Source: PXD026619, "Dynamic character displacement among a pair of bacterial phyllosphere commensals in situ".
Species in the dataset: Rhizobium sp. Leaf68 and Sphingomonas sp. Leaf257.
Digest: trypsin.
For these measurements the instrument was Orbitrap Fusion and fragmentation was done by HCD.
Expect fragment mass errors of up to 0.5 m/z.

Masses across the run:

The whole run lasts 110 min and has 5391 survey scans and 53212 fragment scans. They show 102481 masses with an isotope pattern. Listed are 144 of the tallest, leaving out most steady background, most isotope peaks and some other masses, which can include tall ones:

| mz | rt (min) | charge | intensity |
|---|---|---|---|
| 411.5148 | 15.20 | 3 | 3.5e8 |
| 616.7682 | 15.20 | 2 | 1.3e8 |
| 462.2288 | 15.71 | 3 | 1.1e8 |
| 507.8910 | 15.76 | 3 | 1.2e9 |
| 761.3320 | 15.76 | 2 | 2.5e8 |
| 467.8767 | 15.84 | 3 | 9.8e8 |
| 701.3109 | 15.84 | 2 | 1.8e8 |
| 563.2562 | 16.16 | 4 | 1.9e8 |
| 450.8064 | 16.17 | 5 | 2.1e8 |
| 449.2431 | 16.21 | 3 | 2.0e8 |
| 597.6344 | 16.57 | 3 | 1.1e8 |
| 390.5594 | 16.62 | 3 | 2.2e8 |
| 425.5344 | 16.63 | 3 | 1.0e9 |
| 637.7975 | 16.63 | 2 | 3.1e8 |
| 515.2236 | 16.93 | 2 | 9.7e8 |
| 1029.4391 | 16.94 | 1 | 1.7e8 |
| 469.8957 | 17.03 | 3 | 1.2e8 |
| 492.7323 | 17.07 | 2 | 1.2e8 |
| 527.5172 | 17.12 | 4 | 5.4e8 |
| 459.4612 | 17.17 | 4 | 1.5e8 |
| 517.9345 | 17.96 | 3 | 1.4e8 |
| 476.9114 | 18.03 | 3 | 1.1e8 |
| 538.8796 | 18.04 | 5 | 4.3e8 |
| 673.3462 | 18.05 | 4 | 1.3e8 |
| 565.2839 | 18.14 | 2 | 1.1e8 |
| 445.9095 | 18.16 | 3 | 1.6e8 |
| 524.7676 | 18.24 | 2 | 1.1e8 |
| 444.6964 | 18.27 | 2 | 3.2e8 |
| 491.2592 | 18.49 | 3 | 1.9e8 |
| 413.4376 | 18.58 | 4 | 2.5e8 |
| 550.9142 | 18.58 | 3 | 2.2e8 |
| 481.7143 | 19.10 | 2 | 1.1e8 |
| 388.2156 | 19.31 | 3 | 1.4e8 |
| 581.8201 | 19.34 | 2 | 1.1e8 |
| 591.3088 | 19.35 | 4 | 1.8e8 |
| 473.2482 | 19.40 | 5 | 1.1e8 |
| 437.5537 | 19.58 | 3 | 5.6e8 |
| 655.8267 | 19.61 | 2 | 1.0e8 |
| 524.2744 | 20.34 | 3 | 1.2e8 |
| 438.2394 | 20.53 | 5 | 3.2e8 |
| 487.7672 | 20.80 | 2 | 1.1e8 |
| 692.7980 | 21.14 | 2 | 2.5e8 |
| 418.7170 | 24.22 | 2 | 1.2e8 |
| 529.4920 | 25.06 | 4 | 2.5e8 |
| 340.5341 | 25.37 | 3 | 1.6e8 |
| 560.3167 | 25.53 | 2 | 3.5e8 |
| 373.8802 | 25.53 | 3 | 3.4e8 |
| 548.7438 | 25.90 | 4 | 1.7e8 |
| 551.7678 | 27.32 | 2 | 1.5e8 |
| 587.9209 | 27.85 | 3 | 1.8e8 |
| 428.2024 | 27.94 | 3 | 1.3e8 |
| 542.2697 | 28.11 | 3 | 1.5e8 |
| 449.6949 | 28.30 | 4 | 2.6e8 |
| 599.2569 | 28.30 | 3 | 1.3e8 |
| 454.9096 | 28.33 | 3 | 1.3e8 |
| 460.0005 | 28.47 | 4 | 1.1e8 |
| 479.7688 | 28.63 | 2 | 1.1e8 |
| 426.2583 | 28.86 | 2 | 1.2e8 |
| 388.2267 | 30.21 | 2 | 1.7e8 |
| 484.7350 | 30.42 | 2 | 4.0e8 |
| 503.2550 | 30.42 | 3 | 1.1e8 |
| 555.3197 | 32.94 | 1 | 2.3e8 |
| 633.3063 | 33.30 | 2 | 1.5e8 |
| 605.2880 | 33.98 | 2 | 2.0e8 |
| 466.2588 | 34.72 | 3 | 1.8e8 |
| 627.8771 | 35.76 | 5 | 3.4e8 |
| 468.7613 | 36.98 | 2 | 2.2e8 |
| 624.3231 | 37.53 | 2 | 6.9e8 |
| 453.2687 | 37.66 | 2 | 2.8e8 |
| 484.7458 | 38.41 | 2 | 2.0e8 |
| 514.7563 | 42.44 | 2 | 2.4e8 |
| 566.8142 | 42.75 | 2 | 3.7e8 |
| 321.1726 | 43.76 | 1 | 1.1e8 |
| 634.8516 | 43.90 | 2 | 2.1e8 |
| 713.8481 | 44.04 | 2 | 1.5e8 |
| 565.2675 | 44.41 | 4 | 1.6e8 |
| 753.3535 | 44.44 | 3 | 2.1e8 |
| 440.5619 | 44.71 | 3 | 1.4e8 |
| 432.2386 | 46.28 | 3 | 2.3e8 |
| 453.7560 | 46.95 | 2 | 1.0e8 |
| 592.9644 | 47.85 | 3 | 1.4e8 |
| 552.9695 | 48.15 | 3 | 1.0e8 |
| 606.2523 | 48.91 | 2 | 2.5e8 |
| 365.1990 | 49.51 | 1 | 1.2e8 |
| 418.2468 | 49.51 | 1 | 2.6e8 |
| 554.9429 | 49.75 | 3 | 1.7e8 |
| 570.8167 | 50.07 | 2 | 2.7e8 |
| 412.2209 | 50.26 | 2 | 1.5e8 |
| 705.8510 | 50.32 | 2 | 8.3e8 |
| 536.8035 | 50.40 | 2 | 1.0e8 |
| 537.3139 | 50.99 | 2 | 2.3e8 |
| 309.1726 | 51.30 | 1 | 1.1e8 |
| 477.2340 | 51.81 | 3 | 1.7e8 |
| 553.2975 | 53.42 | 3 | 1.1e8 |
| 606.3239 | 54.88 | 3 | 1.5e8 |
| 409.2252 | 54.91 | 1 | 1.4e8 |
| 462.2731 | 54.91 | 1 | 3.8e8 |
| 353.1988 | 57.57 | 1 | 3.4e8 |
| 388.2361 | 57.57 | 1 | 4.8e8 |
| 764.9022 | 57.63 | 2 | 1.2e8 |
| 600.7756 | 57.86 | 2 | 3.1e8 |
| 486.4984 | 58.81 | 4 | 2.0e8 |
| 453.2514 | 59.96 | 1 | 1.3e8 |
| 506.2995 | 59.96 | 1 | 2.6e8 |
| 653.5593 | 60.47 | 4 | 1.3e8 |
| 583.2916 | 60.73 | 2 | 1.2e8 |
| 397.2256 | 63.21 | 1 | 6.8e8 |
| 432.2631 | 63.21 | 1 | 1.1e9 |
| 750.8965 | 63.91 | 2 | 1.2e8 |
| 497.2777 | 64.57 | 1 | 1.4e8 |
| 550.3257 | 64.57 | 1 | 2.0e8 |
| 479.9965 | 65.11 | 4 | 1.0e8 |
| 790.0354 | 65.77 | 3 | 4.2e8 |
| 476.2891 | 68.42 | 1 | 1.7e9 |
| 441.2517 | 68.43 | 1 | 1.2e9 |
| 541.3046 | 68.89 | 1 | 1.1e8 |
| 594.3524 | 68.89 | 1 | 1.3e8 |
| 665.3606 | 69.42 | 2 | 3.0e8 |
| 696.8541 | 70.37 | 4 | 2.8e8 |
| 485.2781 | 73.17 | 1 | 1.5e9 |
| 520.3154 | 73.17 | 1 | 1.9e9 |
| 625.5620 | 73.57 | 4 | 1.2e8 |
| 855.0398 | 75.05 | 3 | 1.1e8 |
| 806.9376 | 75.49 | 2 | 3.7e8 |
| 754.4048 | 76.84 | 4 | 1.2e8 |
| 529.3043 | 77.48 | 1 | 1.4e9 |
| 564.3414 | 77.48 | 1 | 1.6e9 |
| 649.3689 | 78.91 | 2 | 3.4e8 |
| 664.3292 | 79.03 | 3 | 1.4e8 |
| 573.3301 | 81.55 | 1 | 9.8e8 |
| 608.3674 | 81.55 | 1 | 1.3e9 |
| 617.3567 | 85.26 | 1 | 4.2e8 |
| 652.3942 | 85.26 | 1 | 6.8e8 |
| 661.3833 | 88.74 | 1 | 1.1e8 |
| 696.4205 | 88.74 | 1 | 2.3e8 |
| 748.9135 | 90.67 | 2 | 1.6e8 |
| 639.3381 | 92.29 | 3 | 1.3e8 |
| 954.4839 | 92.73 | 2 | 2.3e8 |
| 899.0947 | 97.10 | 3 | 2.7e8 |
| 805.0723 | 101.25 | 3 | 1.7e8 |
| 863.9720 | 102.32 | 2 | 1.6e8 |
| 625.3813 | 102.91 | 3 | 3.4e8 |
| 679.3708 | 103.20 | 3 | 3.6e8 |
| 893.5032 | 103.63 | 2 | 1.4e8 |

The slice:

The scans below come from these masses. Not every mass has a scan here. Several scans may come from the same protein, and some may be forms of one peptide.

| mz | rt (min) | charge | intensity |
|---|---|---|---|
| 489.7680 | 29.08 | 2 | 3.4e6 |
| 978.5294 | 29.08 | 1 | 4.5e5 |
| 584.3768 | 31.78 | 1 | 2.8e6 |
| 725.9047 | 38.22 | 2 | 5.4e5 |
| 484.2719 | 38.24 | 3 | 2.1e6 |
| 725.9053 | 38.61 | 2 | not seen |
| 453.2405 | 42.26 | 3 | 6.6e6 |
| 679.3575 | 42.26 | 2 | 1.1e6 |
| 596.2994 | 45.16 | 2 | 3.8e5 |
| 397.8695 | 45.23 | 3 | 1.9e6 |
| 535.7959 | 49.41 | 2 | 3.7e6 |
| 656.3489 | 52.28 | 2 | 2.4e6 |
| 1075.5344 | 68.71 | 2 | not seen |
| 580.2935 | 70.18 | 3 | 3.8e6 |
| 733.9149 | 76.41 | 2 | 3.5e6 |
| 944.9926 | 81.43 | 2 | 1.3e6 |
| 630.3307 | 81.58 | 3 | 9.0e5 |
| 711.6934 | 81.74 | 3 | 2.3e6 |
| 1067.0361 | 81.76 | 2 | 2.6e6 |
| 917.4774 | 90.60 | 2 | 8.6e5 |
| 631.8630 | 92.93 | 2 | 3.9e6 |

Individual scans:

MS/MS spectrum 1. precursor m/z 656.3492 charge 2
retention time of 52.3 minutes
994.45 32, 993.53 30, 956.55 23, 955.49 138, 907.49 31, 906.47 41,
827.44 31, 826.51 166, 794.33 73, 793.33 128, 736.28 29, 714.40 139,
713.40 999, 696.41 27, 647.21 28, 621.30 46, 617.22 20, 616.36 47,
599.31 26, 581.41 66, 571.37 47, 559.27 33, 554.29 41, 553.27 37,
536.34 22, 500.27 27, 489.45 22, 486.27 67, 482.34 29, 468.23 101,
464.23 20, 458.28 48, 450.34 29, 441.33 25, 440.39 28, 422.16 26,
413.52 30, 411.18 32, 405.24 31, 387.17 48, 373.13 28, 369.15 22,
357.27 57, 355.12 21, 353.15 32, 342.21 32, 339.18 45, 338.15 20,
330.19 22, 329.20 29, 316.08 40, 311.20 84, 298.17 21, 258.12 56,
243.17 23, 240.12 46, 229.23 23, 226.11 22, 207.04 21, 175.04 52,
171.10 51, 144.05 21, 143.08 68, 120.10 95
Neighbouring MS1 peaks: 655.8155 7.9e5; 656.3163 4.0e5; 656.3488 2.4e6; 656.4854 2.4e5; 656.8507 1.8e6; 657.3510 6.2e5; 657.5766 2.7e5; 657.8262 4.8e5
Suggested sequence: LGSVELPGPTGER
Confidence in the match: 98%
Marked peaks: 175.04 = y1; 559.27 = y5; 616.36 = y6; 713.40 = y7; 826.51 = y8; 955.49 = y9; 171.10 = b2; 258.12 = b3; 357.27 = b4; 486.27 = b5; 696.41 = b7; 240.12 = b3-18; 339.18 = b4-18; 468.23 = b5-18; 581.41 = b6-18; 143.08 = a2; 329.20 = a4; 458.28 = a5; 617.22 = y6 iso1; 714.40 = y7 iso1; 827.44 = y8 iso1; 956.55 = y9 iso1

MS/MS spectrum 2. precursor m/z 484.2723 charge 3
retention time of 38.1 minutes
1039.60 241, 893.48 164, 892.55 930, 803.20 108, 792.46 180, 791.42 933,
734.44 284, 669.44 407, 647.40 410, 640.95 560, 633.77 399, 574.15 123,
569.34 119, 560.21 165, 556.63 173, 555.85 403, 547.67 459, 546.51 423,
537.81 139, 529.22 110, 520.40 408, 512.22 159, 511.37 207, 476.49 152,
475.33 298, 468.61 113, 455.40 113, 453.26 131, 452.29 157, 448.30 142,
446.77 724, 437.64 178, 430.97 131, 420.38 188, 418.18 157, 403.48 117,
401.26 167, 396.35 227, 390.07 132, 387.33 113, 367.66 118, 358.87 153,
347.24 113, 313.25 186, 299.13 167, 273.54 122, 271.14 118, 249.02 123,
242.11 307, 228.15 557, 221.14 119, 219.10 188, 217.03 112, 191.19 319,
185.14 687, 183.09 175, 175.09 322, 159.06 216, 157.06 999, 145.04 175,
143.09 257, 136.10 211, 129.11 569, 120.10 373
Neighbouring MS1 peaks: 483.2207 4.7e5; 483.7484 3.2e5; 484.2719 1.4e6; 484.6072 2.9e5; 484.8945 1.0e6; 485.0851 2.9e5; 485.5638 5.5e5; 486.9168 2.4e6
Suggested sequence: IAGVAFTGSTATAKR
Confidence in the match: 99%
Marked peaks: 175.09 = y1; 475.33 = y4; 546.51 = y5; 647.40 = y6; 734.44 = y7; 367.66 = y7^2; 791.42 = y8; 396.35 = y8^2; 892.55 = y9; 446.77 = y9^2; 1039.60 = y10; 520.40 = y10^2; 555.85 = y11^2; 633.77 = y13^2; 669.44 = y14^2; 185.14 = b2; 242.11 = b3; 313.25 = a4; 157.06 = a2 or y1-18; 120.10 = Imm-F; 792.46 = y8 iso1; 893.48 = y9 iso1

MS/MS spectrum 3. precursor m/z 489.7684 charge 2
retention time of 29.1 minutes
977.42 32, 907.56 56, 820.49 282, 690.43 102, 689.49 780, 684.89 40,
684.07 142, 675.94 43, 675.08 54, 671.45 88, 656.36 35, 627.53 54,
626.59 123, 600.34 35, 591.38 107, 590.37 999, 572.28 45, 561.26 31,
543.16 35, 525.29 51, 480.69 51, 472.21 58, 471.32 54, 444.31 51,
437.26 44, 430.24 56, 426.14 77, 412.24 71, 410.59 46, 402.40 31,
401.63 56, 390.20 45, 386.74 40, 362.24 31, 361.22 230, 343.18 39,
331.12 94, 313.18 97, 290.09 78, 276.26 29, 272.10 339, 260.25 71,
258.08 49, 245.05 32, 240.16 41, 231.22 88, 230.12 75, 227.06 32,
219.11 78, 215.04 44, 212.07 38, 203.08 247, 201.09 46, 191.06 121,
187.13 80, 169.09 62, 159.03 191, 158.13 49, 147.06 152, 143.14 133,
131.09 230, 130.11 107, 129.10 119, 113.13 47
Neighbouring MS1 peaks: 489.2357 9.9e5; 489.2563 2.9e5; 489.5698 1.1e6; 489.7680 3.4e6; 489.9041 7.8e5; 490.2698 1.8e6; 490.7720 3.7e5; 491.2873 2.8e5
Suggested sequence: ASMVTQTIK
Confidence in the match: 99%
Marked peaks: 147.06 = y1; 260.25 = y2; 361.22 = y3; 590.37 = y5; 689.49 = y6; 820.49 = y7; 907.56 = y8; 159.03 = b2; 290.09 = b3; 129.10 = y1-18; 343.18 = y3-18; 471.32 = y4-18; 572.28 = y5-18; 671.45 = y6-18; 272.10 = b3-18; 600.34 = b6-18; 131.09 = a2; 362.24 = y3 iso1; 591.38 = y5 iso1; 690.43 = y6 iso1

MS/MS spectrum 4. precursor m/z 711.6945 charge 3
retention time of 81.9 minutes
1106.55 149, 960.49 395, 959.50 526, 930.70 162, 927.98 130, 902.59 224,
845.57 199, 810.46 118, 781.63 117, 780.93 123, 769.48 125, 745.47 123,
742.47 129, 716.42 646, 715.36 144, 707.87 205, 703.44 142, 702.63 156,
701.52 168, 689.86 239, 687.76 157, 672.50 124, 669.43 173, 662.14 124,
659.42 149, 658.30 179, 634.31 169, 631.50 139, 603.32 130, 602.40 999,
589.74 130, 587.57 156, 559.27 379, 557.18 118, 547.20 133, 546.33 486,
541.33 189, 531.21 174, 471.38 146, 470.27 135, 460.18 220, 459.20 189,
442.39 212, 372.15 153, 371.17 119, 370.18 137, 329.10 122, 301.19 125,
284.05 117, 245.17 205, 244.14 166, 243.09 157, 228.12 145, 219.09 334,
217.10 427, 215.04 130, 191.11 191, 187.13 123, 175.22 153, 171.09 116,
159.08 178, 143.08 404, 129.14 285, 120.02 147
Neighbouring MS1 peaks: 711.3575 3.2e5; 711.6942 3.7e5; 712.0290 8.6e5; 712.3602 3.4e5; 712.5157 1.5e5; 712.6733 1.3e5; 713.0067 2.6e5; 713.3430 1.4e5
Suggested sequence: SMIGAVVGSQPFGGEGLSGTGPK
Confidence in the match: 99%
Marked peaks: 244.14 = y2; 301.19 = y3; 459.20 = y5; 546.33 = y6; 659.42 = y7; 716.42 = y8; 845.57 = y9; 959.50 = y11; 1106.55 = y12; 602.40 = y13^2; 219.09 = b2; 460.18 = b5; 559.27 = b6; 658.30 = b7; 715.36 = b8; 129.14 = y1-18; 541.33 = b6-18; 191.11 = a2; 902.59 = y10 or a10; 120.02 = Imm-F; 547.20 = y6 iso1; 960.49 = y11 iso1

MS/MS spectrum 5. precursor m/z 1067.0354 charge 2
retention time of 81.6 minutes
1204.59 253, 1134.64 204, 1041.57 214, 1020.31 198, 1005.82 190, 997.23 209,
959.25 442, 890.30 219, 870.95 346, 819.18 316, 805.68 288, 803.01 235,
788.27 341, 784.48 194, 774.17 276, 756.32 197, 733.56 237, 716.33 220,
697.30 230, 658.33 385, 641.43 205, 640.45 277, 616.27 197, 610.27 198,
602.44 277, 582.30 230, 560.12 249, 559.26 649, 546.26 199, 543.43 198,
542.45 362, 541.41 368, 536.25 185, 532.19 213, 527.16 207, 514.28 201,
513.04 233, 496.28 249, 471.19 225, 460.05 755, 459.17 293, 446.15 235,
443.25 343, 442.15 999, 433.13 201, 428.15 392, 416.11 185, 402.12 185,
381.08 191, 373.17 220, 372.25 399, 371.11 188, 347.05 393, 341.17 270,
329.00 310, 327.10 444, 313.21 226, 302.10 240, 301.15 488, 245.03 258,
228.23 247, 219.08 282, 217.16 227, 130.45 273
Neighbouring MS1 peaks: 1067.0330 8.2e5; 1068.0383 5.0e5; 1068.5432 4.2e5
Same neutral mass as scan 4, in a different charge state and at about the same time. The peaks in common include scan 4's b6, b7, y3, y5, y6, y8, y11 and y13^2.
Suggested sequence: SMIGAVVGSQPFGGEGLSGTGPK
Confidence in the match: 99%
Marked peaks: 301.15 = y3; 402.12 = y4; 459.17 = y5; 546.26 = y6; 716.33 = y8; 959.25 = y11; 602.44 = y13^2; 788.27 = y17^2; 219.08 = b2; 460.05 = b5; 559.26 = b6; 658.33 = b7; 371.11 = b4-18; 442.15 = b5-18; 697.30 = b8-18; 443.25 = b5-18 iso1; 560.12 = b6 iso1

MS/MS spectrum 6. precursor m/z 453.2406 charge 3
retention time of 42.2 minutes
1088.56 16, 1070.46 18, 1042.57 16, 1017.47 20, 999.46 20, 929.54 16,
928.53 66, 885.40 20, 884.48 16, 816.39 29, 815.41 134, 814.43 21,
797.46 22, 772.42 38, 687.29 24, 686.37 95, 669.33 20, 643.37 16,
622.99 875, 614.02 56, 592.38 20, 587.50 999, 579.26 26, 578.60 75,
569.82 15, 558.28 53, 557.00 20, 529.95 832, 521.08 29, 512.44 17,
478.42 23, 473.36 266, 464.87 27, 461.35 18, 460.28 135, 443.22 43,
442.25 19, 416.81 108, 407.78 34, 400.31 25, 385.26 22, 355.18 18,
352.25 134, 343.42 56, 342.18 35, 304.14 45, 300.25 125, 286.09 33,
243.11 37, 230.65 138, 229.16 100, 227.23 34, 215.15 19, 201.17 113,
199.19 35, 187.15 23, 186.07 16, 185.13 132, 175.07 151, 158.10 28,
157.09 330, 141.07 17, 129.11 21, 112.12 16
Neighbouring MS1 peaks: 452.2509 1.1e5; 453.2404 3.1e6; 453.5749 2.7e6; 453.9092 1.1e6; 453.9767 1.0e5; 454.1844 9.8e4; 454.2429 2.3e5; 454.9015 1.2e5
Suggested sequence: LADLLEQDRER
Confidence in the match: 99%
Marked peaks: 175.07 = y1; 304.14 = y2; 460.28 = y3; 230.65 = y3^2; 352.25 = y5^2; 416.81 = y6^2; 473.36 = y7^2; 529.95 = y8^2; 587.50 = y9^2; 622.99 = y10^2; 185.13 = b2; 300.25 = b3; 286.09 = y2-18; 443.22 = y3-17; 558.28 = y4-17; 686.37 = y5-17; 229.16 = y5-18^3; 814.43 = y6-18; 815.41 = y6-17; 407.78 = y6-18^2; 385.26 = a4; 157.09 = y1-18 or a2; 461.35 = y3 iso1; 687.29 = y5-17 iso1; 816.39 = y6-17 iso1

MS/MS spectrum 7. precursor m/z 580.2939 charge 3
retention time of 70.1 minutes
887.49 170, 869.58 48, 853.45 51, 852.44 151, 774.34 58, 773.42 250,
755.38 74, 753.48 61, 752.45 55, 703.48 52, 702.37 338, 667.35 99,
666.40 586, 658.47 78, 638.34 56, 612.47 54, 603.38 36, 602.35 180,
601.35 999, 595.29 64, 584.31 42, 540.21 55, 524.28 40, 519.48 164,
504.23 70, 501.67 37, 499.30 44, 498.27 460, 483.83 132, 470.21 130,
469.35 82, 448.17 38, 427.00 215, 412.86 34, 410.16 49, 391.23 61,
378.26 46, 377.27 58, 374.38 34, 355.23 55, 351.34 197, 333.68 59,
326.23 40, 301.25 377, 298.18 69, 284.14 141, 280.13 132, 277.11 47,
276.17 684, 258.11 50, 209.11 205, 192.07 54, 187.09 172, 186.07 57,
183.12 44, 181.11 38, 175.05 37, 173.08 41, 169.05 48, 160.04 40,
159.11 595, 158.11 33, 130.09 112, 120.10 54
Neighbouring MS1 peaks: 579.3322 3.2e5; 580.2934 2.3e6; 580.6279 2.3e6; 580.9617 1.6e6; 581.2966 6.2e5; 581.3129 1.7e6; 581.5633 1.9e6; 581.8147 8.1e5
Suggested sequence: AHAAFPAWNATPLDTR
Confidence in the match: 99%
Marked peaks: 175.05 = y1; 276.17 = y2; 391.23 = y3; 504.23 = y4; 601.35 = y5; 301.25 = y5^2; 702.37 = y6; 773.42 = y7; 887.49 = y8; 209.11 = b2; 280.13 = b3; 351.34 = b4; 498.27 = b5; 595.29 = b6; 298.18 = b6^2; 666.40 = b7; 333.68 = b7^2; 852.44 = b8; 427.00 = b8^2; 483.83 = b9^2; 519.48 = b10^2; 158.11 = y1-17; 584.31 = y5-17; 755.38 = y7-18; 181.11 = a2; 470.21 = a5; 120.10 = Imm-F; 159.11 = Imm-W; 499.30 = b5 iso1; 602.35 = y5 iso1; 667.35 = b7 iso1; 703.48 = y6 iso1; 774.34 = y7 iso1; 853.45 = b8 iso1

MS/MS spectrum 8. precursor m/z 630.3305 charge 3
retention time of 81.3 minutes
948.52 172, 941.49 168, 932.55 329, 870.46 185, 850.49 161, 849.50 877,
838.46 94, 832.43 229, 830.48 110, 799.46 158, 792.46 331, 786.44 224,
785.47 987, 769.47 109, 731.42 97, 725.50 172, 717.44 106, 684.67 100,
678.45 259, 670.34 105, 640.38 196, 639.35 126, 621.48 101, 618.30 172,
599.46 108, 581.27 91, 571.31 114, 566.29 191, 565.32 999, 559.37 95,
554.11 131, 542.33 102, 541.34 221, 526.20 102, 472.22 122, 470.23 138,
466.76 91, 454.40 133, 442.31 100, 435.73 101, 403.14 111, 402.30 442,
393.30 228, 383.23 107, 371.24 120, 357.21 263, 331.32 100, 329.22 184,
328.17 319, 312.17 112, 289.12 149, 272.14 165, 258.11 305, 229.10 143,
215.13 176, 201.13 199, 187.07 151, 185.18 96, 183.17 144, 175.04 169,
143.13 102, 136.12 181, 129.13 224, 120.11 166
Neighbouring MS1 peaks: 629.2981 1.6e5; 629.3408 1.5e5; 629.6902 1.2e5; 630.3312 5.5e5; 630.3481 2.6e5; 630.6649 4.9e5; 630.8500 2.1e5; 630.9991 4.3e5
Suggested sequence: AGEVIEAEAAVGNLYINR
Confidence in the match: 99%
Marked peaks: 175.04 = y1; 289.12 = y2; 402.30 = y3; 565.32 = y4; 678.45 = y5; 792.46 = y6; 849.50 = y7; 948.52 = y8; 129.13 = b2; 258.11 = b3; 357.21 = b4; 470.23 = b5; 670.34 = b7; 799.46 = b8; 870.46 = b9; 435.73 = b9^2; 941.49 = b10; 272.14 = y2-17; 832.43 = y7-17; 442.31 = a5; 571.31 = a6; 136.12 = Imm-Y; 403.14 = y3 iso1; 566.29 = y4 iso1; 850.49 = y7 iso1

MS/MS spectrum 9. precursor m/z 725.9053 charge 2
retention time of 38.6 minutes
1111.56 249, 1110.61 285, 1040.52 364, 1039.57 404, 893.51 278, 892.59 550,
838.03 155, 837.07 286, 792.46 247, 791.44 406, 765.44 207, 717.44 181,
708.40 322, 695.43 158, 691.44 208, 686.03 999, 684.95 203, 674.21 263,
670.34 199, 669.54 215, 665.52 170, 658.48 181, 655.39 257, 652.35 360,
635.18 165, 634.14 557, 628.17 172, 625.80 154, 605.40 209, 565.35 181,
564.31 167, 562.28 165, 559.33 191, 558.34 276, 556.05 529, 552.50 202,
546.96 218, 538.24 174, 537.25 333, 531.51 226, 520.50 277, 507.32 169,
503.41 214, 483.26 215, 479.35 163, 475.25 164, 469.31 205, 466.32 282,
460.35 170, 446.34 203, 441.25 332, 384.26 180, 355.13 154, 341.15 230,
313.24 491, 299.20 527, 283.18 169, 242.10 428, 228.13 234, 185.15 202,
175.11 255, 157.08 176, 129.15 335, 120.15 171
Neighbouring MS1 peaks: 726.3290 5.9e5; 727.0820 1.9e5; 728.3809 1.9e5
Same neutral mass as scan 2, at another charge and at about the same time. Shared peaks include scan 2's y4, y8, y9, y10, y10^2, y11^2, y13^2 and y14^2.
Suggested sequence: IAGVAFTGSTATAKR
Confidence in the match: 99%
Marked peaks: 175.11 = y1; 475.25 = y4; 791.44 = y8; 892.59 = y9; 1039.57 = y10; 520.50 = y10^2; 1110.61 = y11; 556.05 = y11^2; 605.40 = y12^2; 634.14 = y13^2; 669.54 = y14^2; 185.15 = b2; 242.10 = b3; 341.15 = b4; 559.33 = b6; 313.24 = a4; 384.26 = a5; 157.08 = y1-18 or a2; 120.15 = Imm-F; 792.46 = y8 iso1; 893.51 = y9 iso1; 1111.56 = y11 iso1

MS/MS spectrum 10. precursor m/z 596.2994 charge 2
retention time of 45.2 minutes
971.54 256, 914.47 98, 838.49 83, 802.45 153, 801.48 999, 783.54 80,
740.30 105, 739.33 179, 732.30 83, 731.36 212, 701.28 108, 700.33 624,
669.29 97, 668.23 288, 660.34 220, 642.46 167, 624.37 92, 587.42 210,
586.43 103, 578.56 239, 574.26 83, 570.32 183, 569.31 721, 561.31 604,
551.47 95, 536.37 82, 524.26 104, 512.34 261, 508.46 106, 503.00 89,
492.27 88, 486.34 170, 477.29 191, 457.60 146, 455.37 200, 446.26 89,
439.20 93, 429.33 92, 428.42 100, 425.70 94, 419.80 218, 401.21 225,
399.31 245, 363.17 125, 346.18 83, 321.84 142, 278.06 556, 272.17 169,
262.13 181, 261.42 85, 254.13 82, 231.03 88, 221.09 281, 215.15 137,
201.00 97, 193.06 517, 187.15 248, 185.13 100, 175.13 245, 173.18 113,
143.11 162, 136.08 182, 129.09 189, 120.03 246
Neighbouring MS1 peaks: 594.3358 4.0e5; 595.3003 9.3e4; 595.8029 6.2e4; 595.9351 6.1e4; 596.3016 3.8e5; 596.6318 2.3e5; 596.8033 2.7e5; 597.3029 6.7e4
Suggested sequence: GYGLTMGLHSR
Confidence in the match: 99%
Marked peaks: 175.13 = y1; 262.13 = y2; 399.31 = y3; 512.34 = y4; 569.31 = y5; 700.33 = y6; 801.48 = y7; 401.21 = y7^2; 914.47 = y8; 971.54 = y9; 486.34 = y9^2; 221.09 = b2; 278.06 = b3; 492.27 = b5; 783.54 = y7-18; 193.06 = a2; 363.17 = a4; 587.42 = parent-18^2; 136.08 = Imm-Y; 570.32 = y5 iso1; 701.28 = y6 iso1; 802.45 = y7 iso1

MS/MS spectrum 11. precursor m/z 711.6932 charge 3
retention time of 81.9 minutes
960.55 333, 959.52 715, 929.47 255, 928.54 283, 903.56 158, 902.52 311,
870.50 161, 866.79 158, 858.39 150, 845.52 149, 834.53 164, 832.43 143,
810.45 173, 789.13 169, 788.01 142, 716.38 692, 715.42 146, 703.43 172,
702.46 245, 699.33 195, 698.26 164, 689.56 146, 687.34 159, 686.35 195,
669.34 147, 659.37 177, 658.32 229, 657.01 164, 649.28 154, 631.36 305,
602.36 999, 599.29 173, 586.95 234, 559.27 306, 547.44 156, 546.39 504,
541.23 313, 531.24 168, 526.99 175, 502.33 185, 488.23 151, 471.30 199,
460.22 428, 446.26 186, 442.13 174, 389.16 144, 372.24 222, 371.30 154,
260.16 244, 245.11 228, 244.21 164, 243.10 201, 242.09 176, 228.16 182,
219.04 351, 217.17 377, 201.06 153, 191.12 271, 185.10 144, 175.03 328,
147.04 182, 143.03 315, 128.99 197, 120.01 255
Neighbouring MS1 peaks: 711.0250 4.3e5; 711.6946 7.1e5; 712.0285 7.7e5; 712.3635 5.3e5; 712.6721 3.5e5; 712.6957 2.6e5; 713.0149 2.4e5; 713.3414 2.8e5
The same neutral mass as scan 5, in a different charge state and at about the same time. The peaks in common include that scan's b5, b6, b7, y6, y8, y11, y13^2 and y17^2.
Suggested sequence: SMIGAVVGSQPFGGEGLSGTGPK
Confidence in the match: 99%
Marked peaks: 147.04 = y1; 546.39 = y6; 659.37 = y7; 716.38 = y8; 845.52 = y9; 902.52 = y10; 959.52 = y11; 602.36 = y13^2; 788.01 = y17^2; 219.04 = b2; 389.16 = b4; 460.22 = b5; 559.27 = b6; 658.32 = b7; 715.42 = b8; 699.33 = y8-17; 201.06 = b2-18; 541.23 = b6-18; 191.12 = a2; 531.24 = a6; 442.13 = b5-18 or y5-17; 120.01 = Imm-F; 547.44 = y6 iso1; 903.56 = y10 iso1; 960.55 = y11 iso1

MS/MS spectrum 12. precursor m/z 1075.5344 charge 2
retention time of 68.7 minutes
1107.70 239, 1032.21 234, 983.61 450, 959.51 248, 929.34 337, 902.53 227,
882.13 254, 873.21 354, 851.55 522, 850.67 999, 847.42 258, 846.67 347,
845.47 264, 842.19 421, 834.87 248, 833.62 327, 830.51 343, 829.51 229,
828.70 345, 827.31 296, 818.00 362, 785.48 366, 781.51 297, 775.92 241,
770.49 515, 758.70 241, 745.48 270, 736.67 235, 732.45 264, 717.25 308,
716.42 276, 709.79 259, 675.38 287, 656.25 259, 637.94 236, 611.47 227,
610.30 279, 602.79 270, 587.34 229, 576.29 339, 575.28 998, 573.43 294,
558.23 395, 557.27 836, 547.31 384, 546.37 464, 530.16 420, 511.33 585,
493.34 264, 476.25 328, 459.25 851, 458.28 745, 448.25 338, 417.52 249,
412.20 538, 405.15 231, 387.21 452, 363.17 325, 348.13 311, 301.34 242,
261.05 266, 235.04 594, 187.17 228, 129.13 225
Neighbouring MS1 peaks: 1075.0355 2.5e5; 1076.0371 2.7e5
Suggested sequence: SM[Oxidation]IGAVVGSQPFGGEGLSGTGPK via the M+1 peak
Confidence in the match: 99%
Marked peaks: 459.25 = y5; 546.37 = y6; 716.42 = y8; 845.47 = y9; 902.53 = y10; 959.51 = y11; 602.79 = y13^2; 709.79 = y15^2; 873.21 = y19^2; 235.04 = b2; 348.13 = b3; 405.15 = b4; 476.25 = b5; 575.28 = b6; 129.13 = y1-18; 387.21 = b4-18; 458.28 = b5-18; 557.27 = b6-18; 656.25 = b7-18; 448.25 = a5; 558.23 = b6-18 iso1; 576.29 = b6 iso1

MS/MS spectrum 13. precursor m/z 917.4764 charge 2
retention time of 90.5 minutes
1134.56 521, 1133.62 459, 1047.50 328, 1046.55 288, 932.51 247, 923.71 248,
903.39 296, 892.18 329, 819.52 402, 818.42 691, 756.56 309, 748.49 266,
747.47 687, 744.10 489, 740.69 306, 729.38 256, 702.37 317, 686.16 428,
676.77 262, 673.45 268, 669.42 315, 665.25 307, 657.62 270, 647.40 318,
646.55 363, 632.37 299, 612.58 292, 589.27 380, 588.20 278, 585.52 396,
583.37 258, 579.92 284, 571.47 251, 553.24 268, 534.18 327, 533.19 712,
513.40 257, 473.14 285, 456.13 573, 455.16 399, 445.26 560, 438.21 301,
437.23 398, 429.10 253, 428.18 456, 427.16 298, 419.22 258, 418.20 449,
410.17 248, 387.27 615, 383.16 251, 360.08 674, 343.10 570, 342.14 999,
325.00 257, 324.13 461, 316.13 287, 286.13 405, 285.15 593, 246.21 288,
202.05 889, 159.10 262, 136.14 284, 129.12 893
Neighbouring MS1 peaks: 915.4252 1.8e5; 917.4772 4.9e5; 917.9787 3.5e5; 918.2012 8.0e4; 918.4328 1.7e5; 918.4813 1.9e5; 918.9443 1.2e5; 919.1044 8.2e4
Suggested sequence: NSTGIDLSDIATLDATVK
Confidence in the match: 99%
Marked peaks: 246.21 = y2; 418.20 = y4; 533.19 = y5; 747.47 = y7; 818.42 = y8; 1046.55 = y10; 1133.62 = y11; 202.05 = b2; 360.08 = b4; 473.14 = b5; 588.20 = b6; 903.39 = b9; 129.12 = y1-18; 729.38 = y7-18; 285.15 = b3-18; 342.14 = b4-18; 455.16 = b5-18; 456.13 = b5-17; 534.18 = y5 iso1; 748.49 = y7 iso1; 819.52 = y8 iso1

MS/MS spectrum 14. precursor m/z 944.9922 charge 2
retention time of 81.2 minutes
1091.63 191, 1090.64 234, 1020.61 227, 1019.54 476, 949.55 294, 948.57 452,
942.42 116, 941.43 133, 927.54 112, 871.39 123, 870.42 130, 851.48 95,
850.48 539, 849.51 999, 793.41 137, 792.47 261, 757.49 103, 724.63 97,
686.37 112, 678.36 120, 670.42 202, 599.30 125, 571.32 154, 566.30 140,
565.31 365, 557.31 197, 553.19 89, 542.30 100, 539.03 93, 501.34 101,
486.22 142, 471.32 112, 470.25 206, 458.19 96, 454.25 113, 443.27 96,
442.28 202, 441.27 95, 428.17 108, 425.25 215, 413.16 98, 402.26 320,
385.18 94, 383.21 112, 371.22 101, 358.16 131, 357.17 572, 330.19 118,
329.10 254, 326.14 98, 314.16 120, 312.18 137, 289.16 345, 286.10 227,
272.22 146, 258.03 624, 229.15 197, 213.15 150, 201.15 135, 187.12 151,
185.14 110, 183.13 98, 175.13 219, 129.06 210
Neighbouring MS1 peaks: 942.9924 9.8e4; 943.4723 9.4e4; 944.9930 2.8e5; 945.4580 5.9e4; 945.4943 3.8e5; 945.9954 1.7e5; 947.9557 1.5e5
Same neutral mass as scan 8, at another charge and at about the same time. Shared peaks include that scan's y1, y2, y3, y4, y5, y6, y7 and y8.
Suggested sequence: AGEVIEAEAAVGNLYINR
Confidence in the match: 99%
Marked peaks: 175.13 = y1; 289.16 = y2; 402.26 = y3; 565.31 = y4; 678.36 = y5; 792.47 = y6; 849.51 = y7; 948.57 = y8; 1019.54 = y9; 1090.64 = y10; 129.06 = b2; 258.03 = b3; 357.17 = b4; 470.25 = b5; 599.30 = b6; 670.42 = b7; 870.42 = b9; 941.43 = b10; 385.18 = y3-17; 329.10 = a4; 442.28 = a5; 571.32 = a6; 358.16 = b4 iso1; 566.30 = y4 iso1; 793.41 = y6 iso1; 850.48 = y7 iso1; 949.55 = y8 iso1; 1020.61 = y9 iso1; 1091.63 = y10 iso1

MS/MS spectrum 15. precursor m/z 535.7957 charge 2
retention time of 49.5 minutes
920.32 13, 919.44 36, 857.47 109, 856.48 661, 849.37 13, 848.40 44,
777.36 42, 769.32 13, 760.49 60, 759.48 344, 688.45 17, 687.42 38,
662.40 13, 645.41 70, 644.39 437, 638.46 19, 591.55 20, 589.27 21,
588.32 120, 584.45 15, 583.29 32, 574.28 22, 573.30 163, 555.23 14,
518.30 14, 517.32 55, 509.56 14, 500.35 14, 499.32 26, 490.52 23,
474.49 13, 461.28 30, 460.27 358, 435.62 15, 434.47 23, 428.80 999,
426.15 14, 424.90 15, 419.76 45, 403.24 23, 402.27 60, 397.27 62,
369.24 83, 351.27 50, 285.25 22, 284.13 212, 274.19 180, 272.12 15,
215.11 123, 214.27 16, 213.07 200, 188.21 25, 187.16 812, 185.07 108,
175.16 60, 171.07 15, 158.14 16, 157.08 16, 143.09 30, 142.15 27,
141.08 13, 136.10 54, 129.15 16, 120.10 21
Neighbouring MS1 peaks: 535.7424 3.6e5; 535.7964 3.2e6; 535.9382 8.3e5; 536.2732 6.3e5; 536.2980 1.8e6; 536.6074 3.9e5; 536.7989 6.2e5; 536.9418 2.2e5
Suggested sequence: TIPDAIGEVR
Confidence in the match: 99%
Marked peaks: 175.16 = y1; 274.19 = y2; 403.24 = y3; 460.27 = y4; 573.30 = y5; 644.39 = y6; 759.48 = y7; 856.48 = y8; 428.80 = y8^2; 215.11 = b2; 187.16 = a2; 284.13 = a3; 461.28 = y4 iso1; 574.28 = y5 iso1; 645.41 = y6 iso1; 760.49 = y7 iso1; 857.47 = y8 iso1

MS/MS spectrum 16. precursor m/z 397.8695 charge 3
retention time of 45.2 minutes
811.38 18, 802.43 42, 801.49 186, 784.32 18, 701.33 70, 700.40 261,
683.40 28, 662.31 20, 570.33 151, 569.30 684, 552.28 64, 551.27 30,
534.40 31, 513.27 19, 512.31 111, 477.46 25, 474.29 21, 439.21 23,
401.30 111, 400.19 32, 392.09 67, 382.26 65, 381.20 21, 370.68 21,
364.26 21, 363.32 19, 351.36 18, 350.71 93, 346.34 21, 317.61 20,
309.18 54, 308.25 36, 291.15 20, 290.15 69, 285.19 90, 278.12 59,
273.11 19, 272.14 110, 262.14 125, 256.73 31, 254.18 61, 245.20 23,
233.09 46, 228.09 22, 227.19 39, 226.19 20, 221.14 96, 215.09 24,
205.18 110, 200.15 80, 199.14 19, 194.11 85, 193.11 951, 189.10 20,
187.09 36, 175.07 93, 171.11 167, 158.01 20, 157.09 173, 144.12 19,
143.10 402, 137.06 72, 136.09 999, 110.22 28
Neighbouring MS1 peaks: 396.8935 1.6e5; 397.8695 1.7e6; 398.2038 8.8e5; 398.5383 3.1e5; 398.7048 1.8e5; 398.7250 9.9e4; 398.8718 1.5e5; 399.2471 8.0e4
The same neutral mass as scan 10, at another charge and at about the same time. The peaks in common include scan 10's b3, y1, y2, y4, y5, y6, y7 and y7^2.
Suggested sequence: GYGLTMGLHSR
Confidence in the match: 99%
Marked peaks: 175.07 = y1; 262.14 = y2; 200.15 = y3^2; 512.31 = y4; 256.73 = y4^2; 569.30 = y5; 285.19 = y5^2; 700.40 = y6; 350.71 = y6^2; 801.49 = y7; 401.30 = y7^2; 221.14 = b2; 278.12 = b3; 157.09 = y1-18; 381.20 = y3-18; 552.28 = y5-17; 474.29 = b5-18; 662.31 = b7-18; 193.11 = a2; 110.22 = Imm-H; 136.09 = Imm-Y; 513.27 = y4 iso1; 570.33 = y5 iso1; 701.33 = y6 iso1; 802.43 = y7 iso1

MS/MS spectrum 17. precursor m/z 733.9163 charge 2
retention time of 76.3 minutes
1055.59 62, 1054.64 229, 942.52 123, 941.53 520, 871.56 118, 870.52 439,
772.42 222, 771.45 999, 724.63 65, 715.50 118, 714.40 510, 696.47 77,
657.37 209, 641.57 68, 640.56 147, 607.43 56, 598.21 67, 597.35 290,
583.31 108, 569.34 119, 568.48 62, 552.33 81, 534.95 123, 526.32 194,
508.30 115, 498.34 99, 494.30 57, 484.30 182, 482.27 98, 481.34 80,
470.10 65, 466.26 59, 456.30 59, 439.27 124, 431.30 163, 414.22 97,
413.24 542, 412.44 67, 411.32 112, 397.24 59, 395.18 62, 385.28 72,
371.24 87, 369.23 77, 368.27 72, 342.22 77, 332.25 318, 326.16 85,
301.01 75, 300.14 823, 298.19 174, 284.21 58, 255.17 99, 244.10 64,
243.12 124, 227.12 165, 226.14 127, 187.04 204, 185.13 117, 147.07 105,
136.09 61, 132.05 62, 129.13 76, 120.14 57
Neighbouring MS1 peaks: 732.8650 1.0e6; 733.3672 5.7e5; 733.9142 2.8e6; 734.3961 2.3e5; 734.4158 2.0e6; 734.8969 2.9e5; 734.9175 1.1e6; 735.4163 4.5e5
Suggested sequence: DALLLAVGGPEVGQK
Confidence in the match: 99%
Marked peaks: 147.07 = y1; 332.25 = y3; 431.30 = y4; 657.37 = y6; 714.40 = y7; 771.45 = y8; 870.52 = y9; 941.53 = y10; 1054.64 = y11; 187.04 = b2; 300.14 = b3; 413.24 = b4; 526.32 = b5; 597.35 = b6; 696.47 = b7; 129.13 = y1-18; 395.18 = b4-18; 508.30 = b5-18; 385.28 = a4; 498.34 = a5; 569.34 = a6; 598.21 = b6 iso1; 715.50 = y7 iso1; 772.42 = y8 iso1; 871.56 = y9 iso1; 942.52 = y10 iso1; 1055.59 = y11 iso1

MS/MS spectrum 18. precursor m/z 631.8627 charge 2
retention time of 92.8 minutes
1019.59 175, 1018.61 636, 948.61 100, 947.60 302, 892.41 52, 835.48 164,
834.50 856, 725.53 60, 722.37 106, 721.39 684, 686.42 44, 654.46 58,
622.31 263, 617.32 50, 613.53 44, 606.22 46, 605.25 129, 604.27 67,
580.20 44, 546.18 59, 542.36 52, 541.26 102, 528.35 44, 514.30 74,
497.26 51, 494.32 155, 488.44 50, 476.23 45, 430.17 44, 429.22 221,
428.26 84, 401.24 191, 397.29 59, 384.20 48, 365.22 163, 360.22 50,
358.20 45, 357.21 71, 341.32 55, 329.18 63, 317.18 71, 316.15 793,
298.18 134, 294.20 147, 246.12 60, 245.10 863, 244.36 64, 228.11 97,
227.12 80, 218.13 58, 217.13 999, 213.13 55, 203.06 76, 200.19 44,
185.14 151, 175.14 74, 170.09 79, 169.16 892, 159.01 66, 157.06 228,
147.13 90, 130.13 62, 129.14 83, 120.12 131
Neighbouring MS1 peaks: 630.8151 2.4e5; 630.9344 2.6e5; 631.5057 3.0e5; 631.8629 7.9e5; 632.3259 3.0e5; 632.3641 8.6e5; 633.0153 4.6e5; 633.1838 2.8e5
Suggested sequence: LMAILVQEAFK
Confidence in the match: 99%
Marked peaks: 147.13 = y1; 294.20 = y2; 365.22 = y3; 494.32 = y4; 622.31 = y5; 721.39 = y6; 834.50 = y7; 947.60 = y8; 1018.61 = y9; 245.10 = b2; 316.15 = b3; 429.22 = b4; 542.36 = b5; 129.14 = y1-18; 476.23 = y4-18; 604.27 = y5-18; 605.25 = y5-17; 227.12 = b2-18; 228.11 = b2-17; 298.18 = b3-18; 217.13 = a2; 401.24 = a4; 514.30 = a5; 120.12 = Imm-F; 430.17 = b4 iso1; 606.22 = y5-17 iso1; 722.37 = y6 iso1; 835.48 = y7 iso1; 948.61 = y8 iso1; 1019.59 = y9 iso1

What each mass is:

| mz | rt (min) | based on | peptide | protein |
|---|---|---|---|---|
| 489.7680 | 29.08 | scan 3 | ASMVTQTIK | Bifunctional protein PutA (A0ABU5LTV6) |
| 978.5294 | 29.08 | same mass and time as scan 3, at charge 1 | ASMVTQTIK | Bifunctional protein PutA (A0ABU5LTV6) |
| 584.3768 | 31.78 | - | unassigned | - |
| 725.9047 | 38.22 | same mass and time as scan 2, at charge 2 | IAGVAFTGSTATAKR | Bifunctional protein PutA (A0ABU5LTV6) |
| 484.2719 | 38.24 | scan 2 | IAGVAFTGSTATAKR | Bifunctional protein PutA (A0ABU5LTV6) |
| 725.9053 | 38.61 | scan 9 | IAGVAFTGSTATAKR | Bifunctional protein PutA (A0ABU5LTV6) |
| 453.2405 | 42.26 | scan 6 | LADLLEQDRER | Bifunctional protein PutA (A0ABU5LTV6) |
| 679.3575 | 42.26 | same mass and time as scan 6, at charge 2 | LADLLEQDRER | Bifunctional protein PutA (A0ABU5LTV6) |
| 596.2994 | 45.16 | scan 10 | GYGLTMGLHSR | Bifunctional protein PutA (A0ABU5LTV6) |
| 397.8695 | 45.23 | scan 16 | GYGLTMGLHSR | Bifunctional protein PutA (A0ABU5LTV6) |
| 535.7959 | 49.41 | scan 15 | TIPDAIGEVR | Bifunctional protein PutA (A0ABU5LTV6) |
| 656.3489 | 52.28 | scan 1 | LGSVELPGPTGER | Bifunctional protein PutA (A0ABU5LTV6) |
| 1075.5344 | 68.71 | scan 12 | SM[Oxidation]IGAVVGSQPFGGEGLSGTGPK via the M+1 peak | Bifunctional protein PutA (A0ABU5LTV6) |
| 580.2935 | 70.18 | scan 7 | AHAAFPAWNATPLDTR | Bifunctional protein PutA (A0ABU5LTV6) |
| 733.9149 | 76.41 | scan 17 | DALLLAVGGPEVGQK | Bifunctional protein PutA (A0ABU5LTV6) |
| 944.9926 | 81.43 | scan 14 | AGEVIEAEAAVGNLYINR | Bifunctional protein PutA (A0ABU5LTV6) |
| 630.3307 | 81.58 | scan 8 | AGEVIEAEAAVGNLYINR | Bifunctional protein PutA (A0ABU5LTV6) |
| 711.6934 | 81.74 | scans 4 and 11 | SMIGAVVGSQPFGGEGLSGTGPK | Bifunctional protein PutA (A0ABU5LTV6) |
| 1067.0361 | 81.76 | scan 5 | SMIGAVVGSQPFGGEGLSGTGPK | Bifunctional protein PutA (A0ABU5LTV6) |
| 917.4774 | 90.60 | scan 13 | NSTGIDLSDIATLDATVK | Bifunctional protein PutA (A0ABU5LTV6) |
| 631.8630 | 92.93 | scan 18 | LMAILVQEAFK | Bifunctional protein PutA (A0ABU5LTV6) |

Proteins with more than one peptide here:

- Scans 1, 2, 3, 4, 5, 6, 7, 8, 9, 10, 11, 12, 13, 14, 15, 16, 17 and 18: 12 peptides of Bifunctional protein PutA (N4G62_15155, A0ABU5LTV6, Sphingomonas sanguinis). These scans cover residues 504-521, 544-559, 566-597, 614-626, 691-705, 712-726, 835-843, 897-907 and 911-951 of its 988 residues.